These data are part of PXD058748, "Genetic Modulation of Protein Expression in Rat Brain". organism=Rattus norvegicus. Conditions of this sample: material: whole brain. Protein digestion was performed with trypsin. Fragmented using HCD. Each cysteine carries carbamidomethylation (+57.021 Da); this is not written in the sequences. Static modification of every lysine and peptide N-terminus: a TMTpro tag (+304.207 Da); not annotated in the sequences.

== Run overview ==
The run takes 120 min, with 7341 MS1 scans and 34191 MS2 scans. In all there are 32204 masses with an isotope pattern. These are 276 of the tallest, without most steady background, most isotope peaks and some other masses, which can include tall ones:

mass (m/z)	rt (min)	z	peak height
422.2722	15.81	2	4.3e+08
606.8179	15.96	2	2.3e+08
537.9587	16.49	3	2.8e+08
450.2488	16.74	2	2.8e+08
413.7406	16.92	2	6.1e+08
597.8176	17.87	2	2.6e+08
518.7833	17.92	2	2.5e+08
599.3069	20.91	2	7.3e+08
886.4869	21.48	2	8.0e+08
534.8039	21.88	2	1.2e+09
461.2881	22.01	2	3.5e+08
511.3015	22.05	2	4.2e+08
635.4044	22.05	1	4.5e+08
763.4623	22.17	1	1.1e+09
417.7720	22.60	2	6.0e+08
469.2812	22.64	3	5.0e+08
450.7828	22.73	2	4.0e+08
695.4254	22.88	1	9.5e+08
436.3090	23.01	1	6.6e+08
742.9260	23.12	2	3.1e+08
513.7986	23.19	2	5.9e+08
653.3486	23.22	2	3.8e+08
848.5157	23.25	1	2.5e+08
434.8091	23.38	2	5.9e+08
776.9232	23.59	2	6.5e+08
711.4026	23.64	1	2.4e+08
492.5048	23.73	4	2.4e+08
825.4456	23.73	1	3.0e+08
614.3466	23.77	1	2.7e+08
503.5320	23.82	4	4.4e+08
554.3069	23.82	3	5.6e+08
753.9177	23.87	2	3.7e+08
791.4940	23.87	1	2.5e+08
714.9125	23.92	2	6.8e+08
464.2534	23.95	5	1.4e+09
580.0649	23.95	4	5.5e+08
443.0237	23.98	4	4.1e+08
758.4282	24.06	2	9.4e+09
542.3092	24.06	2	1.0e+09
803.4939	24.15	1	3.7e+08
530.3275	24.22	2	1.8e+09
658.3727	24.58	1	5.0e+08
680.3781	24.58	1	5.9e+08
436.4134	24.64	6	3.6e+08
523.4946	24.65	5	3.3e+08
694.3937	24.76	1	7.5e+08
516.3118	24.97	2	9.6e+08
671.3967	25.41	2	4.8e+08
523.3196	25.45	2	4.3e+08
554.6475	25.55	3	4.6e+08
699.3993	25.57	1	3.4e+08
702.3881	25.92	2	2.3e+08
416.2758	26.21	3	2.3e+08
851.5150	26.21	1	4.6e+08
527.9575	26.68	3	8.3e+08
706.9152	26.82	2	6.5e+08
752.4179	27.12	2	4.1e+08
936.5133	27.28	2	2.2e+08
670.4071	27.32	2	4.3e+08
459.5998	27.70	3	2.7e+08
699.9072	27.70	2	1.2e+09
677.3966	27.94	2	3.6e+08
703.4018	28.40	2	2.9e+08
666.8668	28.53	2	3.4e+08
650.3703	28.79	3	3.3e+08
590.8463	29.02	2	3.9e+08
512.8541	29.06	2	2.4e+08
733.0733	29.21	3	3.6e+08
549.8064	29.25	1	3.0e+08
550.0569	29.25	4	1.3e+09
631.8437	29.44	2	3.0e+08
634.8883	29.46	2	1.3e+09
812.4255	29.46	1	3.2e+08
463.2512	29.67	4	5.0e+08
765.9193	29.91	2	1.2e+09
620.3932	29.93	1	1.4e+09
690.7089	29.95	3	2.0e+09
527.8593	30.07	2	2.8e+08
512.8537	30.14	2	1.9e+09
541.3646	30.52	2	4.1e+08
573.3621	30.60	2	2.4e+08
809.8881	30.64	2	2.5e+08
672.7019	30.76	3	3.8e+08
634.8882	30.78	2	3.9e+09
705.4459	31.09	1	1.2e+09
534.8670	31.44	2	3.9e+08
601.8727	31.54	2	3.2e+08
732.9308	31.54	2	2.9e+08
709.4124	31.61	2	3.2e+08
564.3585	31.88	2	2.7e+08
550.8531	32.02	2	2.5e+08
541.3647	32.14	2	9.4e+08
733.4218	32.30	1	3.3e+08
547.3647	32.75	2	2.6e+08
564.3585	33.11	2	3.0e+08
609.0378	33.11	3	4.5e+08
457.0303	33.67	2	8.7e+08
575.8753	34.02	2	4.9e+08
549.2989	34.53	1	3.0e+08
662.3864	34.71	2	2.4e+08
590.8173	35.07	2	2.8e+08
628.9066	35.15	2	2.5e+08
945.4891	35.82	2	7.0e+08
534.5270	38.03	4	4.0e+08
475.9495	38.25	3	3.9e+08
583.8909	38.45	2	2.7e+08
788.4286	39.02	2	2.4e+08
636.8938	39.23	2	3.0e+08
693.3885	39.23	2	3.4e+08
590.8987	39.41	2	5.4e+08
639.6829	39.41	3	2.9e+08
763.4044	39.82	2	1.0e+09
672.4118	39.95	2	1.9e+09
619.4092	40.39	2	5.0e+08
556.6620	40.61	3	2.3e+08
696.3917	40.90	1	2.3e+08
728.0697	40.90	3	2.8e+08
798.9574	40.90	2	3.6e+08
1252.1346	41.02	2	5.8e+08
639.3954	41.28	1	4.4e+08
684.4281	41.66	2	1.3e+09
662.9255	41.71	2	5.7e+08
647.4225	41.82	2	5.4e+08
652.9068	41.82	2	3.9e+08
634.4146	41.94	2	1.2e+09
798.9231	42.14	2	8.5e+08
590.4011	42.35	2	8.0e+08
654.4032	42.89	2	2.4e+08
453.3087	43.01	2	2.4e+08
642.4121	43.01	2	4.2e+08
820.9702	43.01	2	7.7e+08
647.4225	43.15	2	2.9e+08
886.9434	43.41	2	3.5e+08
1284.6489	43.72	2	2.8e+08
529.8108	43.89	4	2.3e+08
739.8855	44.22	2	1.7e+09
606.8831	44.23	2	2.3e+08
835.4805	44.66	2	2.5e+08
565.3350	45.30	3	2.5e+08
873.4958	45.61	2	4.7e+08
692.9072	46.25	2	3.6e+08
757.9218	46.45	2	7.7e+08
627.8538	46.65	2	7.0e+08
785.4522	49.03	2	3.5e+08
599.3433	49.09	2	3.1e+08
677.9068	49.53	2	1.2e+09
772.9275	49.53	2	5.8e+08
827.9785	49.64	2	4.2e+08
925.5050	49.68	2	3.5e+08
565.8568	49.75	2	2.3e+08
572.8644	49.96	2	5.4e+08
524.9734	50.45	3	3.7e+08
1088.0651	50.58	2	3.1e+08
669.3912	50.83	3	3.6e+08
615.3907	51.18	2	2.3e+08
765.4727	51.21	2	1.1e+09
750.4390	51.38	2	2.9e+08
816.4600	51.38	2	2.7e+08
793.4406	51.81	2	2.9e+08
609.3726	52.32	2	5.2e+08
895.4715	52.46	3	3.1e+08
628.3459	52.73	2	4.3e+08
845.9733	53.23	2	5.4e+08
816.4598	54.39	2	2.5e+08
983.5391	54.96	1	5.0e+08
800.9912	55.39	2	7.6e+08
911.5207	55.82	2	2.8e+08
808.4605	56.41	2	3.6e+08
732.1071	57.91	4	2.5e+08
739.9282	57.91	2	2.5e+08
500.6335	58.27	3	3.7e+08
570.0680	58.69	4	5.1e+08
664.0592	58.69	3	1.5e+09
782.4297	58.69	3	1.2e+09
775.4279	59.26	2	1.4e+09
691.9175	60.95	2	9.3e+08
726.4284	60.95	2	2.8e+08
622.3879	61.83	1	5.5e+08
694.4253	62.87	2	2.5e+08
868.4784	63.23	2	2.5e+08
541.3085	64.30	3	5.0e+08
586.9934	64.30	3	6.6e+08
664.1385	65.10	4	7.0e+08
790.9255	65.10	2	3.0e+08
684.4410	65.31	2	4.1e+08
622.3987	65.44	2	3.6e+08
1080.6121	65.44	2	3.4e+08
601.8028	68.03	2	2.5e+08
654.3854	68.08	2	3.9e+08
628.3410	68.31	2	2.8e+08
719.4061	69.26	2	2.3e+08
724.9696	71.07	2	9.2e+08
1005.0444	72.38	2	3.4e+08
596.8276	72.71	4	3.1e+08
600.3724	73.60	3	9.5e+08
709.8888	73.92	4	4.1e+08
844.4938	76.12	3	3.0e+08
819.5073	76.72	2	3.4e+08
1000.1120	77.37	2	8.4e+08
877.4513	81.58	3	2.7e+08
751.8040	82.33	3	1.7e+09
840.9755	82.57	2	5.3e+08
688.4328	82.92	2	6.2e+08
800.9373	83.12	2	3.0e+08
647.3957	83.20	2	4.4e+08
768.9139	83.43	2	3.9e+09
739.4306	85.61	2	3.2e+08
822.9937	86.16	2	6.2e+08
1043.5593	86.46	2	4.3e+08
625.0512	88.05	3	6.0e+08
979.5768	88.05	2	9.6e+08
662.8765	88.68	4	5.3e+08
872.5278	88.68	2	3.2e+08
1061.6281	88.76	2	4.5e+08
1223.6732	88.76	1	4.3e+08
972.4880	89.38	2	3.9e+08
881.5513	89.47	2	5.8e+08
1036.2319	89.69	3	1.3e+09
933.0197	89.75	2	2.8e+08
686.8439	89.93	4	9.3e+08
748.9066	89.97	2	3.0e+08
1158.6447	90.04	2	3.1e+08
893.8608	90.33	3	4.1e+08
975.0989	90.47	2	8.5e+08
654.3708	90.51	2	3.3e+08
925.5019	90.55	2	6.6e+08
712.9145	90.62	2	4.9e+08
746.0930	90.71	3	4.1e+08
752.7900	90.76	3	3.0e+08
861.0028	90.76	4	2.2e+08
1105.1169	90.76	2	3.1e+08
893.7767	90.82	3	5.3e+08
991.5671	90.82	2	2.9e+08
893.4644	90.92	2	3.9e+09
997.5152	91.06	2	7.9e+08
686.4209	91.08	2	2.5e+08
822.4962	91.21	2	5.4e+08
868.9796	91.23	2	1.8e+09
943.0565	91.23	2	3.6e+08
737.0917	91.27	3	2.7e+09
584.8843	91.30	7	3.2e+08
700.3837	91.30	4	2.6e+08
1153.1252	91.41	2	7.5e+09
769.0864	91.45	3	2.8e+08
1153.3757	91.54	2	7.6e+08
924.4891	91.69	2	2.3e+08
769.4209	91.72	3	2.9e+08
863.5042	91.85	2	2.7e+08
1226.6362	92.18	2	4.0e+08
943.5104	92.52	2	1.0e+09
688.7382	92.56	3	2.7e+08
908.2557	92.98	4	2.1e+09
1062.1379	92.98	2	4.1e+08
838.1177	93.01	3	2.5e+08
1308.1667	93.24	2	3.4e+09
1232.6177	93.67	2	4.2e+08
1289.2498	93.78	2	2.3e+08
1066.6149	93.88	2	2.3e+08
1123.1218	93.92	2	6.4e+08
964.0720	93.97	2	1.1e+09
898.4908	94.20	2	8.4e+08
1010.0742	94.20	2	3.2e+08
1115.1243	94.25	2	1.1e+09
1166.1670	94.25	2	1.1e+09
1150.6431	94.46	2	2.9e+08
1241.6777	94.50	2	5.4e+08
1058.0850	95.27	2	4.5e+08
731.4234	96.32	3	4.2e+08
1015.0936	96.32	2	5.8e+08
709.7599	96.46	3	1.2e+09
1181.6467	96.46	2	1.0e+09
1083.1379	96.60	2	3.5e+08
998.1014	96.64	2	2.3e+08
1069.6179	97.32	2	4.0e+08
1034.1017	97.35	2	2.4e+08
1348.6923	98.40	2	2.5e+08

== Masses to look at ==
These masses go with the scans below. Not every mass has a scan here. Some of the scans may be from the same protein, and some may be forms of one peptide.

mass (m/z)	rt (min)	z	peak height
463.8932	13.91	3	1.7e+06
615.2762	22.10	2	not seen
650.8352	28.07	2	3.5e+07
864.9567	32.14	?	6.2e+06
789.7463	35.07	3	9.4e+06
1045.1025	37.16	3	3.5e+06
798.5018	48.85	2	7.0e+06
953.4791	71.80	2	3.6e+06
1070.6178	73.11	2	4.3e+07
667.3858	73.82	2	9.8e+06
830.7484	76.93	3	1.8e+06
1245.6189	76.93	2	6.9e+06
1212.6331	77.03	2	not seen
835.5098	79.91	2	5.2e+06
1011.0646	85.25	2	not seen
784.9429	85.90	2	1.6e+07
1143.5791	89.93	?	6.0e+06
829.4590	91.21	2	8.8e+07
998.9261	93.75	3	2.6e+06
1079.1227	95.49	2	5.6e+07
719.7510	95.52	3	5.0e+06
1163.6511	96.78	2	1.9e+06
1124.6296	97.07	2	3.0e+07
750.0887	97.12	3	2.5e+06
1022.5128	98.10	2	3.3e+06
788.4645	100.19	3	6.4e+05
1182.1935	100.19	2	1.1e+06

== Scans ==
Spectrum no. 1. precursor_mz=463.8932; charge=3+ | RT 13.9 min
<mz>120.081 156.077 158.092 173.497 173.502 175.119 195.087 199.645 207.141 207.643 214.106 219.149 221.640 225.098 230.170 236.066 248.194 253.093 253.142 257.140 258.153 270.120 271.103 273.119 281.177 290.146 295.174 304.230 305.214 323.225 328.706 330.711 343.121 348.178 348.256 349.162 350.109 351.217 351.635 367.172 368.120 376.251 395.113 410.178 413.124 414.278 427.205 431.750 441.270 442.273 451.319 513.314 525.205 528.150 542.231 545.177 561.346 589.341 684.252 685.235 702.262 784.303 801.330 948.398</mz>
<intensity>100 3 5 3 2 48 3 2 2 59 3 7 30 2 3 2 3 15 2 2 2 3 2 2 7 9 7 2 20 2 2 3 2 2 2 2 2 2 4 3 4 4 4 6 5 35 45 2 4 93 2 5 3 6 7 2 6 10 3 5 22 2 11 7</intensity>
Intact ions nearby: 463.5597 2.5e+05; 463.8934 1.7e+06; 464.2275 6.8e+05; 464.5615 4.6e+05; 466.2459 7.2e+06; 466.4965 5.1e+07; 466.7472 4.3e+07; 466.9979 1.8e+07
Ranked matches:
1. HFVCDHDR	0.99
Protein: Prolow-density lipoprotein receptor-related protein 1 (Lrp1, G3V928)
Fragment assignments: y1+ = 175.119, y2+ = 290.146, y3+ = 427.205, y3++ = 214.106, y4+ = 542.231, y5+ = 702.262, y5++ = 351.635, y6+ = 801.330, y7+ = 948.398, b1+ = 442.273, b1++ = 221.640, b2+ = 589.341, b2++ = 295.174, y1-NH3+ = 158.092, y2-NH3+ = 273.119, y3-NH3+ = 410.178, y4-NH3+ = 525.205, y5-H2O+ = 684.252, y5-NH3+ = 685.235, y5-NH3++ = 343.121, y6-NH3+ = 784.303, a1+ = 414.278, a2+ = 561.346, int DH-CO = 225.098, int DH = 253.093, int DHD = 368.120, int CDH = 413.124, int CDHD = 528.150, imm(F) = 120.081, cleaved tag = 305.214

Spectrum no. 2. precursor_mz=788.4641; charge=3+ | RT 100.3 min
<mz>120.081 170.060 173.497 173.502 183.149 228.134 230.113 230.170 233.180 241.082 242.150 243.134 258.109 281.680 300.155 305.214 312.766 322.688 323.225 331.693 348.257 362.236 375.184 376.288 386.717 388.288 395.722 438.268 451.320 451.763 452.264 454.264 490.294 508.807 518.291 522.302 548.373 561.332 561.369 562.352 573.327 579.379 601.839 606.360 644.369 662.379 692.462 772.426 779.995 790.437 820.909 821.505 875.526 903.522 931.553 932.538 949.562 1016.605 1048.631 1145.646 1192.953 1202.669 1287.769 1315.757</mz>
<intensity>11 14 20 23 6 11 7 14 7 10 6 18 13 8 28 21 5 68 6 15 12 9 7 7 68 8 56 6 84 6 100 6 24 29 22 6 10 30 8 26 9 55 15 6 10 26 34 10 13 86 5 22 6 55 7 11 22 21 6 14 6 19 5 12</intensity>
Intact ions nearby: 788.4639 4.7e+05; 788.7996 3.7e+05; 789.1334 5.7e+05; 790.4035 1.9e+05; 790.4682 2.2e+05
Ranked matches:
1. GQATQLLEGLVQELQK	0.99
Protein: Signal transducer and activator of transcription 5A (Stat5a, Q62771)
Fragment assignments: y1+ = 451.320, y2+ = 579.379, y3+ = 692.462, y4+ = 821.505, y5+ = 949.562, y6+ = 1048.631, b1+ = 362.236, b2+ = 490.294, b3+ = 561.332, b4+ = 662.379, b5+ = 790.437, b6+ = 903.522, b7+ = 1016.605, b8+ = 1145.646, b9+ = 1202.669, b10+ = 1315.757, y2-H2O+ = 561.369, y2-NH3+ = 562.352, y2-NH3++ = 281.680, y5-H2O+ = 931.553, y5-NH3+ = 932.538, b4-H2O+ = 644.369, b5-H2O+ = 772.426, a6+ = 875.526, int VQ = 228.134, int TQ = 230.113, int QL = 242.150, int LE = 243.134, int QE = 258.109, int LEG = 300.155, cleaved tag = 305.214

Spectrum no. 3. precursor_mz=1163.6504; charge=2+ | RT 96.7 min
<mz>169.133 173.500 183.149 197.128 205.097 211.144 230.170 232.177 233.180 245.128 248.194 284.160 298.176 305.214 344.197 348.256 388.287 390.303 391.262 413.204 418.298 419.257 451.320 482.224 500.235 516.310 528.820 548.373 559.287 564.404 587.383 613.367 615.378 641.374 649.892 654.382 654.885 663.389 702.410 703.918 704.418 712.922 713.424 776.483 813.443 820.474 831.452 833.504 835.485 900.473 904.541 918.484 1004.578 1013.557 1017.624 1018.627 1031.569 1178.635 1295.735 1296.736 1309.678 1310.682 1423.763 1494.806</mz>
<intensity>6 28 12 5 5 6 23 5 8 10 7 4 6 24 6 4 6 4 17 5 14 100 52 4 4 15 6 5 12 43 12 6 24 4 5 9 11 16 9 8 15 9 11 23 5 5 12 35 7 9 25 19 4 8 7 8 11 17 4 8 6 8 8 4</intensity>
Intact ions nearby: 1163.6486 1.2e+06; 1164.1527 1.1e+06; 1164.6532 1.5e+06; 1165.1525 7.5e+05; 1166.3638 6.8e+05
Ranked matches:
1. NPVSESIFMLAGPDLK	0.99
Protein: Ganglioside-induced differentiation-associated-protein 2 (Gdap2, Q66H63)
Fragment assignments: y1+ = 451.320, y2+ = 564.404, y4+ = 776.483, y5+ = 833.504, y6+ = 904.541, y7+ = 1017.624, y9+ = 1295.735, b1+ = 419.257, b2+ = 516.310, b3+ = 615.378, b4+ = 702.410, b5+ = 831.452, b6+ = 918.484, b7+ = 1031.569, b8+ = 1178.635, b9+ = 1309.678, b5-H2O+ = 813.443, b6-H2O+ = 900.473, b7-H2O+ = 1013.557, a1+ = 391.262, a3+ = 587.383, int PV-CO = 169.133, int PV = 197.128, int PVS = 284.160, int PVSE = 413.204, int PVSES = 500.235, cleaved tag = 305.214, y7+ iso1 = 1018.627, b9+ iso1 = 1310.682

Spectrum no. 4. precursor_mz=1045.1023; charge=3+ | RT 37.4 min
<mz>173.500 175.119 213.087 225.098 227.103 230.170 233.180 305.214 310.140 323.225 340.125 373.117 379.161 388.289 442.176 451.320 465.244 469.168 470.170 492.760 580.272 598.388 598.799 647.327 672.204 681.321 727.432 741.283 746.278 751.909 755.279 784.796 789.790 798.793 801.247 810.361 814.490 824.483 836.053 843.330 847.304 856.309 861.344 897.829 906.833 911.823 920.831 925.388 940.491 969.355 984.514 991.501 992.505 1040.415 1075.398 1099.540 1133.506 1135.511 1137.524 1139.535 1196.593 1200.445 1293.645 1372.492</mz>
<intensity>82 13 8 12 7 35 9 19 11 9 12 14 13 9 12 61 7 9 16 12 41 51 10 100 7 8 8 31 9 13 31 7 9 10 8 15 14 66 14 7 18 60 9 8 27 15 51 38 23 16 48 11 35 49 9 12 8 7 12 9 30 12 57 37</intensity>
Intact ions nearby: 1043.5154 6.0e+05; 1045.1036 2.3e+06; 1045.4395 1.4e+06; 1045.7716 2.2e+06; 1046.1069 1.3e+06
Ranked matches:
1. CDTEDDCGDHSDEPPDCPEFK	0.99
Protein: Prolow-density lipoprotein receptor-related protein 1 (Lrp1, G3V928)
Fragment assignments: y1+ = 451.320, y2+ = 598.388, y3+ = 727.432, y4+ = 824.483, y5+ = 984.514, y5++ = 492.760, y6+ = 1099.540, y7+ = 1196.593, y7++ = 598.799, y8+ = 1293.645, y8++ = 647.327, b1+ = 465.244, b2+ = 580.272, b3+ = 681.321, b4+ = 810.361, b5+ = 925.388, b6+ = 1040.415, b7+ = 1200.445, b9+ = 1372.492, b10++ = 755.279, b11++ = 798.793, b12++ = 856.309, b13++ = 920.831, b14++ = 969.355, b16++ = 1075.398, b10-H2O++ = 746.278, b11-H2O++ = 789.790, b12-H2O++ = 847.304, b13-H2O++ = 911.823, int PD = 213.087, int HS = 225.098, int EP = 227.103, int PPD = 310.140, int DHS = 340.125, int PDC = 373.117, int HSDE = 469.168, int PPDC = 470.170, cleaved tag = 305.214

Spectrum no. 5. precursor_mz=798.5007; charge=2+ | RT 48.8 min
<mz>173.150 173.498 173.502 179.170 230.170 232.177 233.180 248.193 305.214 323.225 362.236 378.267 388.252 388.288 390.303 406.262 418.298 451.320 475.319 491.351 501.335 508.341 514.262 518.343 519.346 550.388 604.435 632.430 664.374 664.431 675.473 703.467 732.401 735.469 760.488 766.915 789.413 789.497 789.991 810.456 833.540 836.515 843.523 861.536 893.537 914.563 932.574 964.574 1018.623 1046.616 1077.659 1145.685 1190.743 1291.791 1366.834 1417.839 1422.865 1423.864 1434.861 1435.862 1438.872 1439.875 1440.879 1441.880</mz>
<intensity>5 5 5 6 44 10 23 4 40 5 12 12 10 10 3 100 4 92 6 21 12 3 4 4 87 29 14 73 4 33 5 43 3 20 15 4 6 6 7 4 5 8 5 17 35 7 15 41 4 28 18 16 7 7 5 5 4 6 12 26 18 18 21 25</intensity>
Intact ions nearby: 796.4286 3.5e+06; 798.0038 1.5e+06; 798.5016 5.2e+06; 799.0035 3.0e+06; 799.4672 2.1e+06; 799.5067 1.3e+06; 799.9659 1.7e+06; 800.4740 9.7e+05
Ranked matches:
1. TLIAGTQVGK	0.45
2. TLIATGQVGK	0.30
Fragment assignments, taking the likeliest candidate: y1+ = 451.320, y2+ = 508.341, y4+ = 735.469, y5+ = 836.515, y6+ = 893.537, y7+ = 964.574, y8+ = 1077.659, y9+ = 1190.743, b1+ = 406.262, b2+ = 519.346, b3+ = 632.430, b4+ = 703.467, b5+ = 760.488, b6+ = 861.536, b9+ = 1145.685, b2-H2O+ = 501.335, b6-H2O+ = 843.523, a1+ = 378.267, a2+ = 491.351, a3+ = 604.435, a4+ = 675.473, a6+ = 833.540, p-H2O++ = 789.497, p-NH3++ = 789.991, cleaved tag = 305.214

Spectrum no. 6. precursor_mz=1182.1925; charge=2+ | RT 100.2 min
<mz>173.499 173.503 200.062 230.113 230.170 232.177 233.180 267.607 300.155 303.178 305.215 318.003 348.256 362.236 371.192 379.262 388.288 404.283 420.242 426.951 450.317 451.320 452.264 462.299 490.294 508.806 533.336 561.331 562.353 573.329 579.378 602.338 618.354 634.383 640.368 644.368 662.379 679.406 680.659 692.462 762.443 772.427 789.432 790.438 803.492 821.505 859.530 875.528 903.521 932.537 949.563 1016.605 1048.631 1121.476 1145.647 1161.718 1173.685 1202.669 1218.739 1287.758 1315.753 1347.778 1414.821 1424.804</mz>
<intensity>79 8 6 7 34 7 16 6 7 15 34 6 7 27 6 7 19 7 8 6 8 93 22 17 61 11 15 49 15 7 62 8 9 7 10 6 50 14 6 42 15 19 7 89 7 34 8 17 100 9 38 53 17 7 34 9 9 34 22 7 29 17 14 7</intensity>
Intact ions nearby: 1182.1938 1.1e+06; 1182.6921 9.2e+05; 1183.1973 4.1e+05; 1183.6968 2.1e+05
Same neutral mass as scan 2, in a different charge state and at about the same time. Recurring here: scan 2's b9+, b10+, y1+, y2+, y3+, y4+, y5+ and y6+.
Ranked matches:
1. GQATQLLEGLVQELQK	0.99
Protein: Signal transducer and activator of transcription 5A (Stat5a, Q62771)
Fragment assignments: y1+ = 451.320, y2+ = 579.378, y3+ = 692.462, y4+ = 821.505, y5+ = 949.563, y6+ = 1048.631, y7+ = 1161.718, y8+ = 1218.739, y9+ = 1347.778, b1+ = 362.236, b2+ = 490.294, b3+ = 561.331, b4+ = 662.379, b5+ = 790.438, b6+ = 903.521, b7+ = 1016.605, b8+ = 1145.647, b9+ = 1202.669, b10+ = 1315.753, b11+ = 1414.821, y2-NH3+ = 562.353, y4-H2O+ = 803.492, y5-NH3+ = 932.537, b4-H2O+ = 644.368, b5-H2O+ = 772.427, a2+ = 462.299, a3+ = 533.336, a4+ = 634.383, a5+ = 762.443, a6+ = 875.528, a10+ = 1287.758, p-NH3++ = 1173.685, int TQ = 230.113, int LEG = 300.155, int QEL = 371.192, cleaved tag = 305.215

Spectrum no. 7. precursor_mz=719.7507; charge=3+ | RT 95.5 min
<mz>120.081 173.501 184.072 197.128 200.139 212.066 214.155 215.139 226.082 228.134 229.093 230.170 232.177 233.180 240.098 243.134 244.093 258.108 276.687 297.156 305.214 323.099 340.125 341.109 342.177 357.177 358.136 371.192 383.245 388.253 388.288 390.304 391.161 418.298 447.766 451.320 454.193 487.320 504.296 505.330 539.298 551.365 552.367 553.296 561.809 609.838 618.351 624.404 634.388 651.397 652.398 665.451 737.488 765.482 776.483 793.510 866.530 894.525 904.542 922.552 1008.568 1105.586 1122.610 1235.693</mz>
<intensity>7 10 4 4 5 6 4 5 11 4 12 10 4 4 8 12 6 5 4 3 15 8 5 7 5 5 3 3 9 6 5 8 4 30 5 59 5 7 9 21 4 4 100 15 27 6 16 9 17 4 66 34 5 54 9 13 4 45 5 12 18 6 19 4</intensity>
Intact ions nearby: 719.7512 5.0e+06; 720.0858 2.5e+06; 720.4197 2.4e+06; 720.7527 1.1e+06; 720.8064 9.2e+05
Ranked matches:
1. ISFLENNLEQLTK	0.99
Protein: Kinesin-1 heavy chain (Kif5b, Q2PQA9) (or a close relative)
Fragment assignments: y1+ = 451.320, y2+ = 552.367, y2++ = 276.687, y3+ = 665.451, y4+ = 793.510, y5+ = 922.552, b1+ = 418.298, b2+ = 505.330, b3+ = 652.398, b4+ = 765.482, b5+ = 894.525, b6+ = 1008.568, b7+ = 1122.610, b8+ = 1235.693, y4-NH3+ = 776.483, y4-H2O++ = 388.253, y5-H2O+ = 904.542, b2-H2O+ = 487.320, b3-H2O+ = 634.388, b7-NH3+ = 1105.586, a1+ = 390.304, a3+ = 624.404, a4+ = 737.488, a5+ = 866.530, int LT-H2O = 197.128, int NL-CO = 200.139, int LT = 215.139, int EN-H2O = 226.082, int NL = 228.134, int NN = 229.093, int EQ-H2O = 240.098, int LE = 243.134, int EN = 244.093, int EQ = 258.108, int ENN-H2O = 340.125, int NNL = 342.177, int LEN = 357.177, int ENN = 358.136, int LEQ = 371.192, imm(F) = 120.081, cleaved tag = 305.214

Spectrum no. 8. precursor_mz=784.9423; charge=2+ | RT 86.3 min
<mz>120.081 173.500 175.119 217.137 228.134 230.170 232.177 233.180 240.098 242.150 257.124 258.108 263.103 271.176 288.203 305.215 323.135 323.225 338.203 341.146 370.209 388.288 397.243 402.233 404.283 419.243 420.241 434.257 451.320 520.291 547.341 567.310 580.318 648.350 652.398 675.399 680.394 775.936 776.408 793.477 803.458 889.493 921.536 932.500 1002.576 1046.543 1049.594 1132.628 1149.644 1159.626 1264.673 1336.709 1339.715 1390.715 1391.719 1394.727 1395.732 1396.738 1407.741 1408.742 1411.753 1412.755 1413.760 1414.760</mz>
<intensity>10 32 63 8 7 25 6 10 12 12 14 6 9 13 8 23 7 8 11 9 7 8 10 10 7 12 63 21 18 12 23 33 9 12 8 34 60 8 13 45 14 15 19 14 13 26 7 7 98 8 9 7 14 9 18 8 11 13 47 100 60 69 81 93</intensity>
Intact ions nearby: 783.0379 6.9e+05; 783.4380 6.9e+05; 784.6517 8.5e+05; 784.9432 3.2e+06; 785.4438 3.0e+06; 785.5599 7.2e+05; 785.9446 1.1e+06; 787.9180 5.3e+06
Ranked matches:
1. DFLLQQTMLR	0.99
Protein: Lactoylglutathione lyase (Glo1, Q6P7Q4)
Fragment assignments: y1+ = 175.119, y2+ = 288.203, y3+ = 419.243, y4+ = 520.291, y5+ = 648.350, y6+ = 776.408, y7+ = 889.493, y8+ = 1002.576, y9+ = 1149.644, b1+ = 420.241, b2+ = 567.310, b3+ = 680.394, b4+ = 793.477, b5+ = 921.536, b6+ = 1049.594, y2-NH3+ = 271.176, b7-H2O+ = 1132.628, a3+ = 652.398, p-H2O++ = 775.936, int LQQ = 370.209, imm(F) = 120.081, cleaved tag = 305.215

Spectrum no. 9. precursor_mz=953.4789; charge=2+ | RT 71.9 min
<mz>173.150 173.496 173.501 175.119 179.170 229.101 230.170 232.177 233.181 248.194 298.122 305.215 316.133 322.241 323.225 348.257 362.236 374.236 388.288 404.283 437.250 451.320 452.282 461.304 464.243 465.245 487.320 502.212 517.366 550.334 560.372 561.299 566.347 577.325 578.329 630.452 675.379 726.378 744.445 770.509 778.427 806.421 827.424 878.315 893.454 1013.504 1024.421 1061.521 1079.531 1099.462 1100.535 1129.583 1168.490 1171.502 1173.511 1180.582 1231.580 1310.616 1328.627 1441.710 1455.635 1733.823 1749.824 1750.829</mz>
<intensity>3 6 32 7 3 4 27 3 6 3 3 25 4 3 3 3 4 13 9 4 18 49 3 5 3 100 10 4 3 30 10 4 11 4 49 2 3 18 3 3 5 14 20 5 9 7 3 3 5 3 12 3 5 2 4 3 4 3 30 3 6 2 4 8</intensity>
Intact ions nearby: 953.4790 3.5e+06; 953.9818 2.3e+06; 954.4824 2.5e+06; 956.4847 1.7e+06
Ranked matches:
1. CIPMSWTCDK	0.99
Protein: Prolow-density lipoprotein receptor-related protein 1 (Lrp1, G3V928)
Fragment assignments: y1+ = 451.320, y2+ = 566.347, y3+ = 726.378, y4+ = 827.424, y5+ = 1013.504, y6+ = 1100.535, y7+ = 1231.580, y8+ = 1328.627, y9+ = 1441.710, b1+ = 465.245, b2+ = 578.329, b3+ = 675.379, b4+ = 806.421, b5+ = 893.454, b6+ = 1079.531, b7+ = 1180.582, b9+ = 1455.635, y8-H2O+ = 1310.616, b6-H2O+ = 1061.521, a1+ = 437.250, a2+ = 550.334, a4+ = 778.427, int PM = 229.101, int PMS-H2O = 298.122, int PMS = 316.133, int PMSW = 502.212, cleaved tag = 305.215

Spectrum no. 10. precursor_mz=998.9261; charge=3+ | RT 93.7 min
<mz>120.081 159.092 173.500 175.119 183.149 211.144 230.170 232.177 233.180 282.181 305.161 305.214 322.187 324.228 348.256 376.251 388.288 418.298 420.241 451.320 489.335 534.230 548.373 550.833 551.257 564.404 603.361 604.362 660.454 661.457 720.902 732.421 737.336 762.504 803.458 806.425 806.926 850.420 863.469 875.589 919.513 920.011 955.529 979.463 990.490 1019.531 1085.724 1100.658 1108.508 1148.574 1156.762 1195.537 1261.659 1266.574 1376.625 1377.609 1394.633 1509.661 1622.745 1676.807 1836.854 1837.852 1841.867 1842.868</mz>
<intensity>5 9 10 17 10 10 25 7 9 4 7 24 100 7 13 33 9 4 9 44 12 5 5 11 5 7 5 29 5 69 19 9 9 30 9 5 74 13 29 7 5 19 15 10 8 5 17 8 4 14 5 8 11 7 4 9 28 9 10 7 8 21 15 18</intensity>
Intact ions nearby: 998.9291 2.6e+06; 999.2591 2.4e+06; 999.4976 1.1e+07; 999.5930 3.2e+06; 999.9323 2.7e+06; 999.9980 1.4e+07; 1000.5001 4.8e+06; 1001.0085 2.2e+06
Ranked matches:
1. DFTKPQDGDIIAPLITPLK	0.99
Protein: Deoxynucleoside triphosphate triphosphohydrolase SAMHD1 (Samhd1, D3Z898)
Fragment assignments: y1+ = 451.320, y2+ = 564.404, y3+ = 661.457, y4+ = 762.504, y5+ = 875.589, y7+ = 1085.724, y8+ = 1156.762, b1+ = 420.241, b4+ = 1100.658, b4++ = 550.833, b7++ = 720.902, b9++ = 806.926, b10++ = 863.469, b11++ = 920.011, b12++ = 955.529, int IAP = 282.181, int PLI = 324.228, imm(F) = 120.081, cleaved tag = 305.214
Apparently also in the isolation window: ALDQASEEIWNDFR (2+), giving y1+ = 175.119, y2+ = 322.187, b2+ = 489.335, y4+ = 551.257, b3+ = 604.362, b4+ = 732.421, y5+ = 737.336, b5+ = 803.458, y6+ = 850.420, y7+ = 979.463, b7+ = 1019.531, y8+ = 1108.508, b8+ = 1148.574, y9+ = 1195.537, b9+ = 1261.659, y10+ = 1266.574, y11+ = 1394.633, y12+ = 1509.661, y13+ = 1622.745, b12+ = 1676.807

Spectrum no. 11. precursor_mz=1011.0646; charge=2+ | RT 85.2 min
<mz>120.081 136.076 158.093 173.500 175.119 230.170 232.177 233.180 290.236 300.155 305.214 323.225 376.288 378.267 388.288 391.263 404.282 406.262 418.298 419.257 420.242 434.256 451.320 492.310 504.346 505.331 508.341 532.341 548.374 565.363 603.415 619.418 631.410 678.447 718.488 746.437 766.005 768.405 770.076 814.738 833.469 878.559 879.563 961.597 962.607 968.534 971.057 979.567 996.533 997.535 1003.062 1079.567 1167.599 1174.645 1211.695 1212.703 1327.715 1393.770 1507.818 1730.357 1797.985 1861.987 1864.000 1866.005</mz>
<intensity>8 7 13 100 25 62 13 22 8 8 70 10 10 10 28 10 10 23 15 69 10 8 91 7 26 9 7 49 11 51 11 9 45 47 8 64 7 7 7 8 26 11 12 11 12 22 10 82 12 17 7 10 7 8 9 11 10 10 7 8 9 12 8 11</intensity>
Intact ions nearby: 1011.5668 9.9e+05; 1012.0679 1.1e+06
Ranked matches:
1. NLVDSYM[+15.9949]SIINK	0.99
Protein: Dynamin-3 (Dnm3, Q08877)
Fragment assignments: y1+ = 451.320, y2+ = 565.363, y3+ = 678.447, y5+ = 878.559, b1+ = 419.257, b2+ = 532.341, b3+ = 631.410, b4+ = 746.437, b5+ = 833.469, b6+ = 996.533, y6-CH4SO+ = 961.597, y8-CH4SO+ = 1211.695, b7-CH4SO+ = 1079.567, a1+ = 391.263, a2+ = 504.346, a3+ = 603.415, a6+ = 968.534, imm(Y) = 136.076, cleaved tag = 305.214, y5+ iso1 = 879.563, y6-CH4SO+ iso1 = 962.607, y8-CH4SO+ iso1 = 1212.703

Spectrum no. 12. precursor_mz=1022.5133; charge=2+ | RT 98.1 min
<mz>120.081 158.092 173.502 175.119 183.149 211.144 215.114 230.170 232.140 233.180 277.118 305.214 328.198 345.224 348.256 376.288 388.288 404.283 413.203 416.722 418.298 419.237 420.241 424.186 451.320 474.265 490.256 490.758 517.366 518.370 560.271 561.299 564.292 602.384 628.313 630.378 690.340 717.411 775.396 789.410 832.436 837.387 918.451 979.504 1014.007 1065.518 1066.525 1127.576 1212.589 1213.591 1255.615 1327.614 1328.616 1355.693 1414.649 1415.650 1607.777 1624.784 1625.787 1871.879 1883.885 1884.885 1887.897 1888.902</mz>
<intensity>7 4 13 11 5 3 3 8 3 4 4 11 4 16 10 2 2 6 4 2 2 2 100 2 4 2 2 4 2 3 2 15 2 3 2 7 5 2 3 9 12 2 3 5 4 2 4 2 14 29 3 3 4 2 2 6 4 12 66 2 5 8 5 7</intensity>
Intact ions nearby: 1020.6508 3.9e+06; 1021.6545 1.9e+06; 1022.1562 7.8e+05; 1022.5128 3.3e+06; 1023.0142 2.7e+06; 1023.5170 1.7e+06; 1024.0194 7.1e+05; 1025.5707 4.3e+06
Ranked matches:
1. DPLSDFFEVESELGR	0.99
Protein: Calcium/calmodulin-dependent protein kinase type IV (Camk4, P13234)
Fragment assignments: y1+ = 175.119, y2+ = 232.140, y3+ = 345.224, y4+ = 474.265, y5+ = 561.299, y6+ = 690.340, y7+ = 789.410, y8+ = 918.451, y9+ = 1065.518, y10+ = 1212.589, y11+ = 1327.614, y12+ = 1414.649, y14+ = 1624.784, b1+ = 420.241, b3+ = 630.378, b4+ = 717.411, b5+ = 832.436, b6+ = 979.504, b8+ = 1255.615, y1-NH3+ = 158.092, y2-NH3+ = 215.114, y3-NH3+ = 328.198, a3+ = 602.384, p-NH3++ = 1014.007, int PL-CO = 183.149, int PL = 211.144, int FE = 277.118, int PLSD = 413.203, int FFE = 424.186, int PLSDF = 560.271, imm(F) = 120.081, cleaved tag = 305.214, y11+ iso1 = 1328.616

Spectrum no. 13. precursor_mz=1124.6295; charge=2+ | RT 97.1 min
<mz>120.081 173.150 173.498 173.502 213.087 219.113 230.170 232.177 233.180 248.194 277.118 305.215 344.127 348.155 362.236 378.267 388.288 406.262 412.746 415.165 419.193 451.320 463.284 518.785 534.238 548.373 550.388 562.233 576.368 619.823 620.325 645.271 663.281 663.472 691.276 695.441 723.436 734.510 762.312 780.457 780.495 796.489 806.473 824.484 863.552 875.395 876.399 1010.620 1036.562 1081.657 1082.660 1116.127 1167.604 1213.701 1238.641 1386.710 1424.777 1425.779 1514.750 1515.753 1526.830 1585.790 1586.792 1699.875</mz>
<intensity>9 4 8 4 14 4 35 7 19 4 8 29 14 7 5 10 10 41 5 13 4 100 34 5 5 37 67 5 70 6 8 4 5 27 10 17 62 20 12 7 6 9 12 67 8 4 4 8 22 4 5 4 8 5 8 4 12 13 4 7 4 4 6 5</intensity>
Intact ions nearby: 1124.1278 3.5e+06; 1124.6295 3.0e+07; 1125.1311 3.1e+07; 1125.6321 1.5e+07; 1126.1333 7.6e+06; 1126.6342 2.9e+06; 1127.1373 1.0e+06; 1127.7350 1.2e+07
Ranked matches:
1. TGLFTPDMAFEAIVK	0.99
Protein: Dynamin-3 (Dnm3, Q08877) (or a close relative)
Fragment assignments: y1+ = 451.320, y2+ = 550.388, y3+ = 663.472, y4+ = 734.510, y5+ = 863.552, y6+ = 1010.620, y7+ = 1081.657, y10+ = 1424.777, b1+ = 406.262, b2+ = 463.284, b3+ = 576.368, b4+ = 723.436, b5+ = 824.484, b7+ = 1036.562, b8+ = 1167.604, b9+ = 1238.641, b11+ = 1514.750, b12+ = 1585.790, b5-H2O+ = 806.473, a1+ = 378.267, a3+ = 548.373, a4+ = 695.441, a5+ = 796.489, p-NH3++ = 1116.127, int PD = 213.087, int AF = 219.113, int FE = 277.118, int PDM = 344.127, int AFE = 348.155, int PDMA = 415.165, int AFEA = 419.193, int PDMAF = 562.233, int PDMAFE = 691.276, imm(F) = 120.081, cleaved tag = 305.215, y7+ iso1 = 1082.660, y10+ iso1 = 1425.779, b11+ iso1 = 1515.753, b12+ iso1 = 1586.792

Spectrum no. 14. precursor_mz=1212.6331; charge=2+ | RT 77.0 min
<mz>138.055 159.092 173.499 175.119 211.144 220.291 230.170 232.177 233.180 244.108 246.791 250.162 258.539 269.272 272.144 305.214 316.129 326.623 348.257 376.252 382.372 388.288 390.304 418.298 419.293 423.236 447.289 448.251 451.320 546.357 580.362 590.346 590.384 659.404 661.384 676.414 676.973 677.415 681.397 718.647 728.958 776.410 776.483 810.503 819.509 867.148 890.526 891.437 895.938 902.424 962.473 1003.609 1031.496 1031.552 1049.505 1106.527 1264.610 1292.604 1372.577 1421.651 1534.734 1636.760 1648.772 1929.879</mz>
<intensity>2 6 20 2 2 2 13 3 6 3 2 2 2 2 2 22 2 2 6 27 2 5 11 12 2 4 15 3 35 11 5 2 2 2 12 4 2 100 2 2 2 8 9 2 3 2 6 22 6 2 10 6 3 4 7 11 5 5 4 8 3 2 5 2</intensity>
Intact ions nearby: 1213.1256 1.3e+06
Ranked matches:
1. AAVDDDASGWELNVPEK	0.99
Protein: N-alpha-acetyltransferase 35, NatC auxiliary subunit (Naa35, Q6DKG0)
Fragment assignments: y1+ = 451.320, y2+ = 580.362, y3+ = 677.415, y4+ = 776.483, y5+ = 890.526, y6+ = 1003.609, b1+ = 376.252, b2+ = 447.289, b3+ = 546.357, b4+ = 661.384, b5+ = 776.410, b6+ = 891.437, b7+ = 962.473, b8+ = 1049.505, b9+ = 1106.527, b10+ = 1292.604, b11+ = 1421.651, b12+ = 1534.734, b13+ = 1648.772, y3-H2O+ = 659.404, b8-H2O+ = 1031.496, a1+ = 348.257, a2+ = 419.293, a10+ = 1264.610, int GW = 244.108, int WE = 316.129, imm(W) = 159.092, cleaved tag = 305.214

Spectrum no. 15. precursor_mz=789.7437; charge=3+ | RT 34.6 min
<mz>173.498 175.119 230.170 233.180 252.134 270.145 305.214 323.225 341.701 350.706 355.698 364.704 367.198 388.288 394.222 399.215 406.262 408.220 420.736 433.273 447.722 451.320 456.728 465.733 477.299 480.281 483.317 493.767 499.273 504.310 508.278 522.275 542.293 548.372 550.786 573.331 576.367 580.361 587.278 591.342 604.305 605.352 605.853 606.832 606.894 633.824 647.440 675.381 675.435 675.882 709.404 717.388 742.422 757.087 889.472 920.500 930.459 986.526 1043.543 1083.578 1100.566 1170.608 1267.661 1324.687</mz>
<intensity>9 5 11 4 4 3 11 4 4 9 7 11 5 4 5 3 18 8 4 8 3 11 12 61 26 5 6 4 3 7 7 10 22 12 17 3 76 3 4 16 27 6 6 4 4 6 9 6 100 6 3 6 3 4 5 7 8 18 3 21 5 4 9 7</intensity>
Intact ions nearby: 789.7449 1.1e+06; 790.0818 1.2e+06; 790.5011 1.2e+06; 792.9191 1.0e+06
Ranked matches:
1. QASHSDLGPSPPTALPSSASR	0.99
Protein: Cortactin-binding protein 2 (Cttnbp2, Q2IBD4)
Fragment assignments: y1+ = 175.119, y6+ = 604.305, y7+ = 717.388, y9+ = 889.472, y10+ = 986.526, y10++ = 493.767, y11+ = 1083.578, y11++ = 542.293, y12+ = 1170.608, y13+ = 1267.661, y14+ = 1324.687, b1+ = 433.273, b2+ = 504.310, b3+ = 591.342, b4++ = 364.704, b5++ = 408.220, b6+ = 930.459, b6++ = 465.733, b7+ = 1043.543, b7++ = 522.275, b8+ = 1100.566, b8++ = 550.786, y6-NH3+ = 587.278, b3-H2O+ = 573.331, b4-H2O++ = 355.698, b5-H2O++ = 399.215, b6-H2O++ = 456.728, b10-H2O++ = 633.824, int PTA-H2O = 252.134, int PTA = 270.145, int PPTA = 367.198, int PPTAL = 480.281, cleaved tag = 305.214

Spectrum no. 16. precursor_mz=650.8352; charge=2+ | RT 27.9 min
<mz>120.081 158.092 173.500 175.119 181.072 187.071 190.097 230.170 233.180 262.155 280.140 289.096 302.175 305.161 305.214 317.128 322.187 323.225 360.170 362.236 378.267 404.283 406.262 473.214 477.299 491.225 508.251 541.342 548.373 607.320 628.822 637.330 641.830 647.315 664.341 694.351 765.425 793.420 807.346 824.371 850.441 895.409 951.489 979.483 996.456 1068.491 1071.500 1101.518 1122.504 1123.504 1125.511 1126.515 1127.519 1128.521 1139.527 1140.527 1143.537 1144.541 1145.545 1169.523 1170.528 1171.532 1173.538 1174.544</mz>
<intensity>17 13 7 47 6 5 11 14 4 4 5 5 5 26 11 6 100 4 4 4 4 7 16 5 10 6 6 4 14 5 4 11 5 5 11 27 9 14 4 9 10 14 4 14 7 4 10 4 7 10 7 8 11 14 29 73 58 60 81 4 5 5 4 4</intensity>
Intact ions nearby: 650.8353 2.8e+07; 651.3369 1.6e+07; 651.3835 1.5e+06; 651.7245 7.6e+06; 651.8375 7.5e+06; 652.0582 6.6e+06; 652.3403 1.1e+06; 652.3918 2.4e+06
Ranked matches:
1. TACGVGEFR	0.99
Protein: Prolow-density lipoprotein receptor-related protein 1 (Lrp1, G3V928)
Fragment assignments: y1+ = 175.119, y2+ = 322.187, y4+ = 508.251, y5+ = 607.320, y6+ = 664.341, y7+ = 824.371, y8+ = 895.409, b1+ = 406.262, b2+ = 477.299, b3+ = 637.330, b4+ = 694.351, b5+ = 793.420, b6+ = 850.441, b7+ = 979.483, y1-NH3+ = 158.092, y2-NH3+ = 305.161, y4-NH3+ = 491.225, y6-NH3+ = 647.315, y7-NH3+ = 807.346, a1+ = 378.267, a5+ = 765.425, a7+ = 951.489, p-H2O++ = 641.830, int GE = 187.071, int ACG = 289.096, int CGV = 317.128, imm(F) = 120.081, cleaved tag = 305.214

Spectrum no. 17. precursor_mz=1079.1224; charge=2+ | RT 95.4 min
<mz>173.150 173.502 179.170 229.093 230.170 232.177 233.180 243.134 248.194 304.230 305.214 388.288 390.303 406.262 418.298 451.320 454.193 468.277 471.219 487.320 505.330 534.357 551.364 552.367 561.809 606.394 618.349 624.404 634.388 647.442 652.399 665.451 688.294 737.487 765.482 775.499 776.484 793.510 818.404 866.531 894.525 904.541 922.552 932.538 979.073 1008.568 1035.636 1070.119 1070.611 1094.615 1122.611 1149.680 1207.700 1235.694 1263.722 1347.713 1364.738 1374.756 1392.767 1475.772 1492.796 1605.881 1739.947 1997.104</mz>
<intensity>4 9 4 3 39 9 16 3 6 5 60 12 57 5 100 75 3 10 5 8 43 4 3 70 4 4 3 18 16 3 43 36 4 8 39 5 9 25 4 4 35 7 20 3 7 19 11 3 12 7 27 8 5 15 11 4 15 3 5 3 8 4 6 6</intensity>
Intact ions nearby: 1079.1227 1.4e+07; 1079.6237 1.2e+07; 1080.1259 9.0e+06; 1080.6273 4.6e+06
Same neutral mass as scan 7, in a different charge state and at about the same time. Recurring here: scan 7's b6+, b7+, b8+, y1+, y2+, y3+, y4+ and y5+.
Ranked matches:
1. ISFLENNLEQLTK	0.99
Protein: Kinesin-1 heavy chain (Kif5b, Q2PQA9) (or a close relative)
Fragment assignments: y1+ = 451.320, y2+ = 552.367, y3+ = 665.451, y4+ = 793.510, y5+ = 922.552, y6+ = 1035.636, y7+ = 1149.680, y8+ = 1263.722, y9+ = 1392.767, y12+ = 1739.947, b1+ = 418.298, b2+ = 505.330, b3+ = 652.399, b4+ = 765.482, b5+ = 894.525, b6+ = 1008.568, b7+ = 1122.611, b8+ = 1235.694, b9+ = 1364.738, b10+ = 1492.796, b11+ = 1605.881, y2-H2O+ = 534.357, y3-H2O+ = 647.442, y4-H2O+ = 775.499, y4-NH3+ = 776.484, y5-H2O+ = 904.541, y9-H2O+ = 1374.756, b2-H2O+ = 487.320, b3-H2O+ = 634.388, b9-NH3+ = 1347.713, b10-NH3+ = 1475.772, a1+ = 390.303, a3+ = 624.404, a4+ = 737.487, a5+ = 866.531, a7+ = 1094.615, a8+ = 1207.700, p-H2O++ = 1070.119, p-NH3++ = 1070.611, int NN = 229.093, int LE = 243.134, int LENN = 471.219, cleaved tag = 305.214

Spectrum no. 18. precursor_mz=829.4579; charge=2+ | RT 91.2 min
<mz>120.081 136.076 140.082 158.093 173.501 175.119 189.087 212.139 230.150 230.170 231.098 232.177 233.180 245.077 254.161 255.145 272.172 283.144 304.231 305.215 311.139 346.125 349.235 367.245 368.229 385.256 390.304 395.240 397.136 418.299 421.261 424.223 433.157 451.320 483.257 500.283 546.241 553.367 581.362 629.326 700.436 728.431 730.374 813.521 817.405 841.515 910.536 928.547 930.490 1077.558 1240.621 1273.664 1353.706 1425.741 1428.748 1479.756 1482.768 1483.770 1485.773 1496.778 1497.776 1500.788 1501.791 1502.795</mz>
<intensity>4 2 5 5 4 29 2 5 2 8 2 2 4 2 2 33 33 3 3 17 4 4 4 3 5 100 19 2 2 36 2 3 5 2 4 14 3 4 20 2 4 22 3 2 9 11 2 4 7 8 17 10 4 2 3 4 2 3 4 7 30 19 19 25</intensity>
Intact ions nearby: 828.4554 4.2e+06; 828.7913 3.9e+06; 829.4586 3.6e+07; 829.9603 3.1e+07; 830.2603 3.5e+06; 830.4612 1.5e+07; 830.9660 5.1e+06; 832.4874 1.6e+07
Ranked matches:
1. LYFLSTEDLPR	0.99
Protein: A-type potassium channel modulatory protein DPP6 (Dpp6, P46101)
Fragment assignments: y1+ = 175.119, y2+ = 272.172, y3+ = 385.256, y4+ = 500.283, y5+ = 629.326, y6+ = 730.374, y7+ = 817.405, y8+ = 930.490, y9+ = 1077.558, y10+ = 1240.621, b1+ = 418.299, b2+ = 581.362, b3+ = 728.431, b4+ = 841.515, b5+ = 928.547, b8+ = 1273.664, y1-NH3+ = 158.093, y2-H2O+ = 254.161, y2-NH3+ = 255.145, y3-H2O+ = 367.245, y3-NH3+ = 368.229, y4-NH3+ = 483.257, b5-H2O+ = 910.536, a1+ = 390.304, a2+ = 553.367, a3+ = 700.436, a4+ = 813.521, int ST = 189.087, int TE = 231.098, int ED = 245.077, int YF-CO = 283.144, int YF = 311.139, int TED = 346.125, int YFL = 424.223, int STED = 433.157, imm(F) = 120.081, imm(Y) = 136.076, cleaved tag = 305.215

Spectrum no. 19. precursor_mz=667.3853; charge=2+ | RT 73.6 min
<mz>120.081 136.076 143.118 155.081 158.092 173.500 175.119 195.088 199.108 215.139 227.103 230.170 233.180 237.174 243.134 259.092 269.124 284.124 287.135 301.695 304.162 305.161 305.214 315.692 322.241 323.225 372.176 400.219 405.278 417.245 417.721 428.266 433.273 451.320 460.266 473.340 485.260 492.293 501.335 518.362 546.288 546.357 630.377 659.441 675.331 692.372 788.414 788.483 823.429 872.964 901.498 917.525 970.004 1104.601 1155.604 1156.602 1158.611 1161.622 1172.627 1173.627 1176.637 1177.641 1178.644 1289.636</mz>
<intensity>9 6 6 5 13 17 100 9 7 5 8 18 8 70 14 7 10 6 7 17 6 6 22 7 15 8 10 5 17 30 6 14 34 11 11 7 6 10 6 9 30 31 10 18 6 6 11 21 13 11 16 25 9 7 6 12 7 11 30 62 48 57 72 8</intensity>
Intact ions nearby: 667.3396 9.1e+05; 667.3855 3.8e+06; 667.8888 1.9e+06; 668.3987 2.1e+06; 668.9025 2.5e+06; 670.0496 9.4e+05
Ranked matches:
1. QLLEELER	0.99
Protein: Arginine and glutamate-rich protein 1 (Arglu1, Q5BJT0)
Fragment assignments: y1+ = 175.119, y2+ = 304.162, y3+ = 417.245, y4+ = 546.288, y5+ = 675.331, y6+ = 788.414, y7+ = 901.498, b1+ = 433.273, b2+ = 546.357, b3+ = 659.441, b4+ = 788.483, b5+ = 917.525, y1-NH3+ = 158.092, y2-NH3+ = 287.135, y3-NH3+ = 400.219, a1+ = 405.278, a2+ = 518.362, int LEE = 372.176, int LLEE = 485.260, cleaved tag = 305.214

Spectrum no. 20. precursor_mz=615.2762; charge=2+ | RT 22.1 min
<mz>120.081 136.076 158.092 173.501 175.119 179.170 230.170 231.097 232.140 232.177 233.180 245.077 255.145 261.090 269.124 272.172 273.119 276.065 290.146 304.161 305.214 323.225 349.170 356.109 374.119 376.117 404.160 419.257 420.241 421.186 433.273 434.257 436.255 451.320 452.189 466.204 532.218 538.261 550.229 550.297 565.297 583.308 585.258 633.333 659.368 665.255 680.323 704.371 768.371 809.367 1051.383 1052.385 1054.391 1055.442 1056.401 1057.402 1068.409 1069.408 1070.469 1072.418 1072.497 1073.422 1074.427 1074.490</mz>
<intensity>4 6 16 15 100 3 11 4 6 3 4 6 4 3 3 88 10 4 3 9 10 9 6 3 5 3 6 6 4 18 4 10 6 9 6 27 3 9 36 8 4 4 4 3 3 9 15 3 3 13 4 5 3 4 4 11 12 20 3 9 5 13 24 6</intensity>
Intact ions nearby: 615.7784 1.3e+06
Ranked matches:
1. MEDEMDR	0.99
Protein: Vacuolar protein sorting-associated protein 51 homolog (Vps51, A6HZC7)
Fragment assignments: y1+ = 175.119, y2+ = 290.146, y3+ = 421.186, y4+ = 550.229, y5+ = 665.255, b1+ = 436.255, b2+ = 565.297, b3+ = 680.323, b4+ = 809.367, b6+ = 1055.442, y1-NH3+ = 158.092, y2-NH3+ = 273.119, y3-NH3+ = 404.160, y4-H2O+ = 532.218, int EDE-H2O = 356.109, int EDE = 374.119, int DEM = 376.117, cleaved tag = 305.214

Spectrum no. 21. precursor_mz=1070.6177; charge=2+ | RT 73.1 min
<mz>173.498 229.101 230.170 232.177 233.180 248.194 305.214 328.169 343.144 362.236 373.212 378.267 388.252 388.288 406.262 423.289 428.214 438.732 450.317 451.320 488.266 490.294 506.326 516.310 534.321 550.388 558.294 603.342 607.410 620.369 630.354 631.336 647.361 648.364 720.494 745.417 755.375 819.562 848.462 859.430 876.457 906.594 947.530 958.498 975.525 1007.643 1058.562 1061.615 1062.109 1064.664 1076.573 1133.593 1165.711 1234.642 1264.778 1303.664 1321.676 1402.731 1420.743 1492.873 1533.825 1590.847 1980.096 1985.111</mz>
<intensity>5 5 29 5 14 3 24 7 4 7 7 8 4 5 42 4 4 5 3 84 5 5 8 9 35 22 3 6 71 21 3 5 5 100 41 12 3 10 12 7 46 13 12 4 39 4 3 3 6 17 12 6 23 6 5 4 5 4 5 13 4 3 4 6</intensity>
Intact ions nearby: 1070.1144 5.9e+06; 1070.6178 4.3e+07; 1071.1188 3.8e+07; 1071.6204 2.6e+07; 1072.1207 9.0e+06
Ranked matches:
1. TQNPMVTGTSVLGVK	0.99
Protein: Proteasome subunit beta type-4 (Psmb4, P34067)
Fragment assignments: y1+ = 451.320, y2+ = 550.388, y3+ = 607.410, y4+ = 720.494, y5+ = 819.562, y6+ = 906.594, y7+ = 1007.643, y8+ = 1064.664, y9+ = 1165.711, y10+ = 1264.778, y12+ = 1492.873, b1+ = 406.262, b2+ = 534.321, b3+ = 648.364, b4+ = 745.417, b5+ = 876.457, b6+ = 975.525, b7+ = 1076.573, b8+ = 1133.593, b9+ = 1234.642, b10+ = 1321.676, b11+ = 1420.743, b12+ = 1533.825, b13+ = 1590.847, b2-H2O+ = 516.310, b3-H2O+ = 630.354, b3-NH3+ = 631.336, b5-NH3+ = 859.430, b6-NH3+ = 958.498, b7-H2O+ = 1058.562, b10-H2O+ = 1303.664, b11-H2O+ = 1402.731, a1+ = 378.267, a2+ = 506.326, a3+ = 620.369, a5+ = 848.462, a6+ = 947.530, p-H2O++ = 1061.615, p-NH3++ = 1062.109, int PM = 229.101, int PMV = 328.169, int NPM = 343.144, cleaved tag = 305.214

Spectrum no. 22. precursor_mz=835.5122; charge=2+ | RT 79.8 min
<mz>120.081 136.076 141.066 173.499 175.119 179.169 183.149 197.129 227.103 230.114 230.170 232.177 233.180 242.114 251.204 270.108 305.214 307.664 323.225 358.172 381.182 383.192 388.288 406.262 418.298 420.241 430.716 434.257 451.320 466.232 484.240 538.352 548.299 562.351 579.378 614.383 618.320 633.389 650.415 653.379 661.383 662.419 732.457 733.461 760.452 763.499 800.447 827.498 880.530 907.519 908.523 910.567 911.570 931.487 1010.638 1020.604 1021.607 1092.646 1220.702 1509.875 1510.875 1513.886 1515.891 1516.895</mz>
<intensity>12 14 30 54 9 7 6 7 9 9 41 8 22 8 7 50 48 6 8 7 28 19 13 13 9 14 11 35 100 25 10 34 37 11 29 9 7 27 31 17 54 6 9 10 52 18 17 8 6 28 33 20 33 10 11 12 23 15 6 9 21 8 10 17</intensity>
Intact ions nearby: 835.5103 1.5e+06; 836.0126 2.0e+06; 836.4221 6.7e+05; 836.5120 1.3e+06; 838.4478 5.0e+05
Ranked matches:
1. ENLVFLAQK	0.99
Protein: Signal transducer and activator of transcription 5A (Stat5a, Q62771) (or a close relative)
Fragment assignments: y1+ = 451.320, y2+ = 579.378, y3+ = 650.415, y4+ = 763.499, y5+ = 910.567, b1+ = 434.257, b2+ = 548.299, b3+ = 661.383, b4+ = 760.452, b5+ = 907.519, b6+ = 1020.604, y2-NH3+ = 562.351, a1+ = 406.262, a3+ = 633.389, a4+ = 732.457, imm(F) = 120.081, cleaved tag = 305.214

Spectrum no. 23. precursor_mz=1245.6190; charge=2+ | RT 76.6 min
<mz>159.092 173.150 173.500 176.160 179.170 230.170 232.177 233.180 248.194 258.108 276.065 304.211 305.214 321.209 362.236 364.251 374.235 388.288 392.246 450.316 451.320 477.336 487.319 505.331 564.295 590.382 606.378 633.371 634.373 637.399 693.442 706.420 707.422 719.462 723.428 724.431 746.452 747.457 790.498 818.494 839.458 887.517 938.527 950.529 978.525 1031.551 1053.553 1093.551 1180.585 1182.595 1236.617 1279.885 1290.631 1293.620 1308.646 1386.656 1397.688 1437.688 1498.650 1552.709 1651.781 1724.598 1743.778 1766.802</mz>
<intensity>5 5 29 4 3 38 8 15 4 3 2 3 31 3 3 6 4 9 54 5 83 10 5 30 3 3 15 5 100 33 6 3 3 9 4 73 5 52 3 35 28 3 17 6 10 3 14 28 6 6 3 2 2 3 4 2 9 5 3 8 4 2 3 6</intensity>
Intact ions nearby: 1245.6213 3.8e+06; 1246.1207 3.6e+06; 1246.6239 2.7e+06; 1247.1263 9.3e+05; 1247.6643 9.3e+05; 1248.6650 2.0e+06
Ranked matches:
1. SLELACDSQEDVDSWK	0.99
Protein: Dynamin-3 (Dnm3, Q08877)
Fragment assignments: y1+ = 451.320, y2+ = 637.399, y3+ = 724.431, y4+ = 839.458, y5+ = 938.527, y6+ = 1053.553, y7+ = 1182.595, y9+ = 1397.688, y12+ = 1743.778, b1+ = 392.246, b2+ = 505.331, b3+ = 634.373, b4+ = 747.457, b5+ = 818.494, b6+ = 978.525, b7+ = 1093.551, b8+ = 1180.585, b9+ = 1308.646, b10+ = 1437.688, b11+ = 1552.709, b12+ = 1651.781, b13+ = 1766.802, y3-H2O+ = 706.420, y8-NH3+ = 1293.620, b2-H2O+ = 487.319, b9-H2O+ = 1290.631, a1+ = 364.251, a2+ = 477.336, a3+ = 606.378, a4+ = 719.462, a5+ = 790.498, a6+ = 950.529, p-H2O++ = 1236.617, int QE = 258.108, int CD = 276.065, imm(W) = 159.092, cleaved tag = 305.214

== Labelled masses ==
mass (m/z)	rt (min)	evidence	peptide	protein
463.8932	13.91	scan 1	HFVCDHDR	Lrp1
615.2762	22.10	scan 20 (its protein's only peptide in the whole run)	MEDEMDR	Vps51 (rests on one peptide)
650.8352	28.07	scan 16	TACGVGEFR	Lrp1
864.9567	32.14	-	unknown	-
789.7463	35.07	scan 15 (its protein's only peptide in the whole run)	QASHSDLGPSPPTALPSSASR	Cttnbp2 (rests on one peptide)
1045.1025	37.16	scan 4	CDTEDDCGDHSDEPPDCPEFK	Lrp1
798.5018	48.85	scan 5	TLIAGTQVGK (only a guess)	-
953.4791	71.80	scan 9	CIPMSWTCDK	Lrp1
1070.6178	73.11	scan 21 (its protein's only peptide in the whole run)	TQNPMVTGTSVLGVK	Psmb4 (rests on one peptide)
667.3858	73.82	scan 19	QLLEELER	Arglu1
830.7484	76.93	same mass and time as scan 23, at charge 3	SLELACDSQEDVDSWK	Dnm3
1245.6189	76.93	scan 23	SLELACDSQEDVDSWK	Dnm3
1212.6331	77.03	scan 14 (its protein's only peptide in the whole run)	AAVDDDASGWELNVPEK	Naa35 (rests on one peptide)
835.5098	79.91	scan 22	ENLVFLAQK	Stat5a (or a close relative)
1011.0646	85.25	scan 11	NLVDSYM[+15.9949]SIINK	Dnm3
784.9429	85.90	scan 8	DFLLQQTMLR	Glo1
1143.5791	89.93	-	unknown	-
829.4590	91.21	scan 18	LYFLSTEDLPR	Dpp6
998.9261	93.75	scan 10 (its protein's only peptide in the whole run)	DFTKPQDGDIIAPLITPLK	Samhd1 (rests on one peptide)
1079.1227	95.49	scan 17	ISFLENNLEQLTK	Kif5b (or a close relative)
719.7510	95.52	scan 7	ISFLENNLEQLTK	Kif5b (or a close relative)
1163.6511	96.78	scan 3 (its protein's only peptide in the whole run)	NPVSESIFMLAGPDLK	Gdap2 (rests on one peptide)
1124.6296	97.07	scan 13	TGLFTPDMAFEAIVK	Dnm3 (or a close relative)
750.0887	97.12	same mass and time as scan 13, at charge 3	TGLFTPDMAFEAIVK	Dnm3 (or a close relative)
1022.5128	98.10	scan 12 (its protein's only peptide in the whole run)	DPLSDFFEVESELGR	Camk4 (rests on one peptide)
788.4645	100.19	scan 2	GQATQLLEGLVQELQK	Stat5a
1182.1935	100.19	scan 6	GQATQLLEGLVQELQK	Stat5a

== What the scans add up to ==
- Scans 1, 4, 9 and 16: 4 peptides of Prolow-density lipoprotein receptor-related protein 1 (Lrp1, G3V928). These scans cover residues 2604-2612, 2709-2718, 2835-2842 and 3354-3374 of its 4545 residues.
- Scans 2, 6 and 22: 2 peptides of Signal transducer and activator of transcription 5A (Stat5a, Q62771). These scans cover residues 55-70 and 528-536 of its 793 residues. 1 of the peptides could also come from a close relative.
- Scans 11, 13 and 23: 3 peptides of Dynamin-3 (Dnm3, Q08877). These scans cover residues 400-414, 608-623 and 664-675 of its 869 residues. 1 of the peptides could also come from a close relative.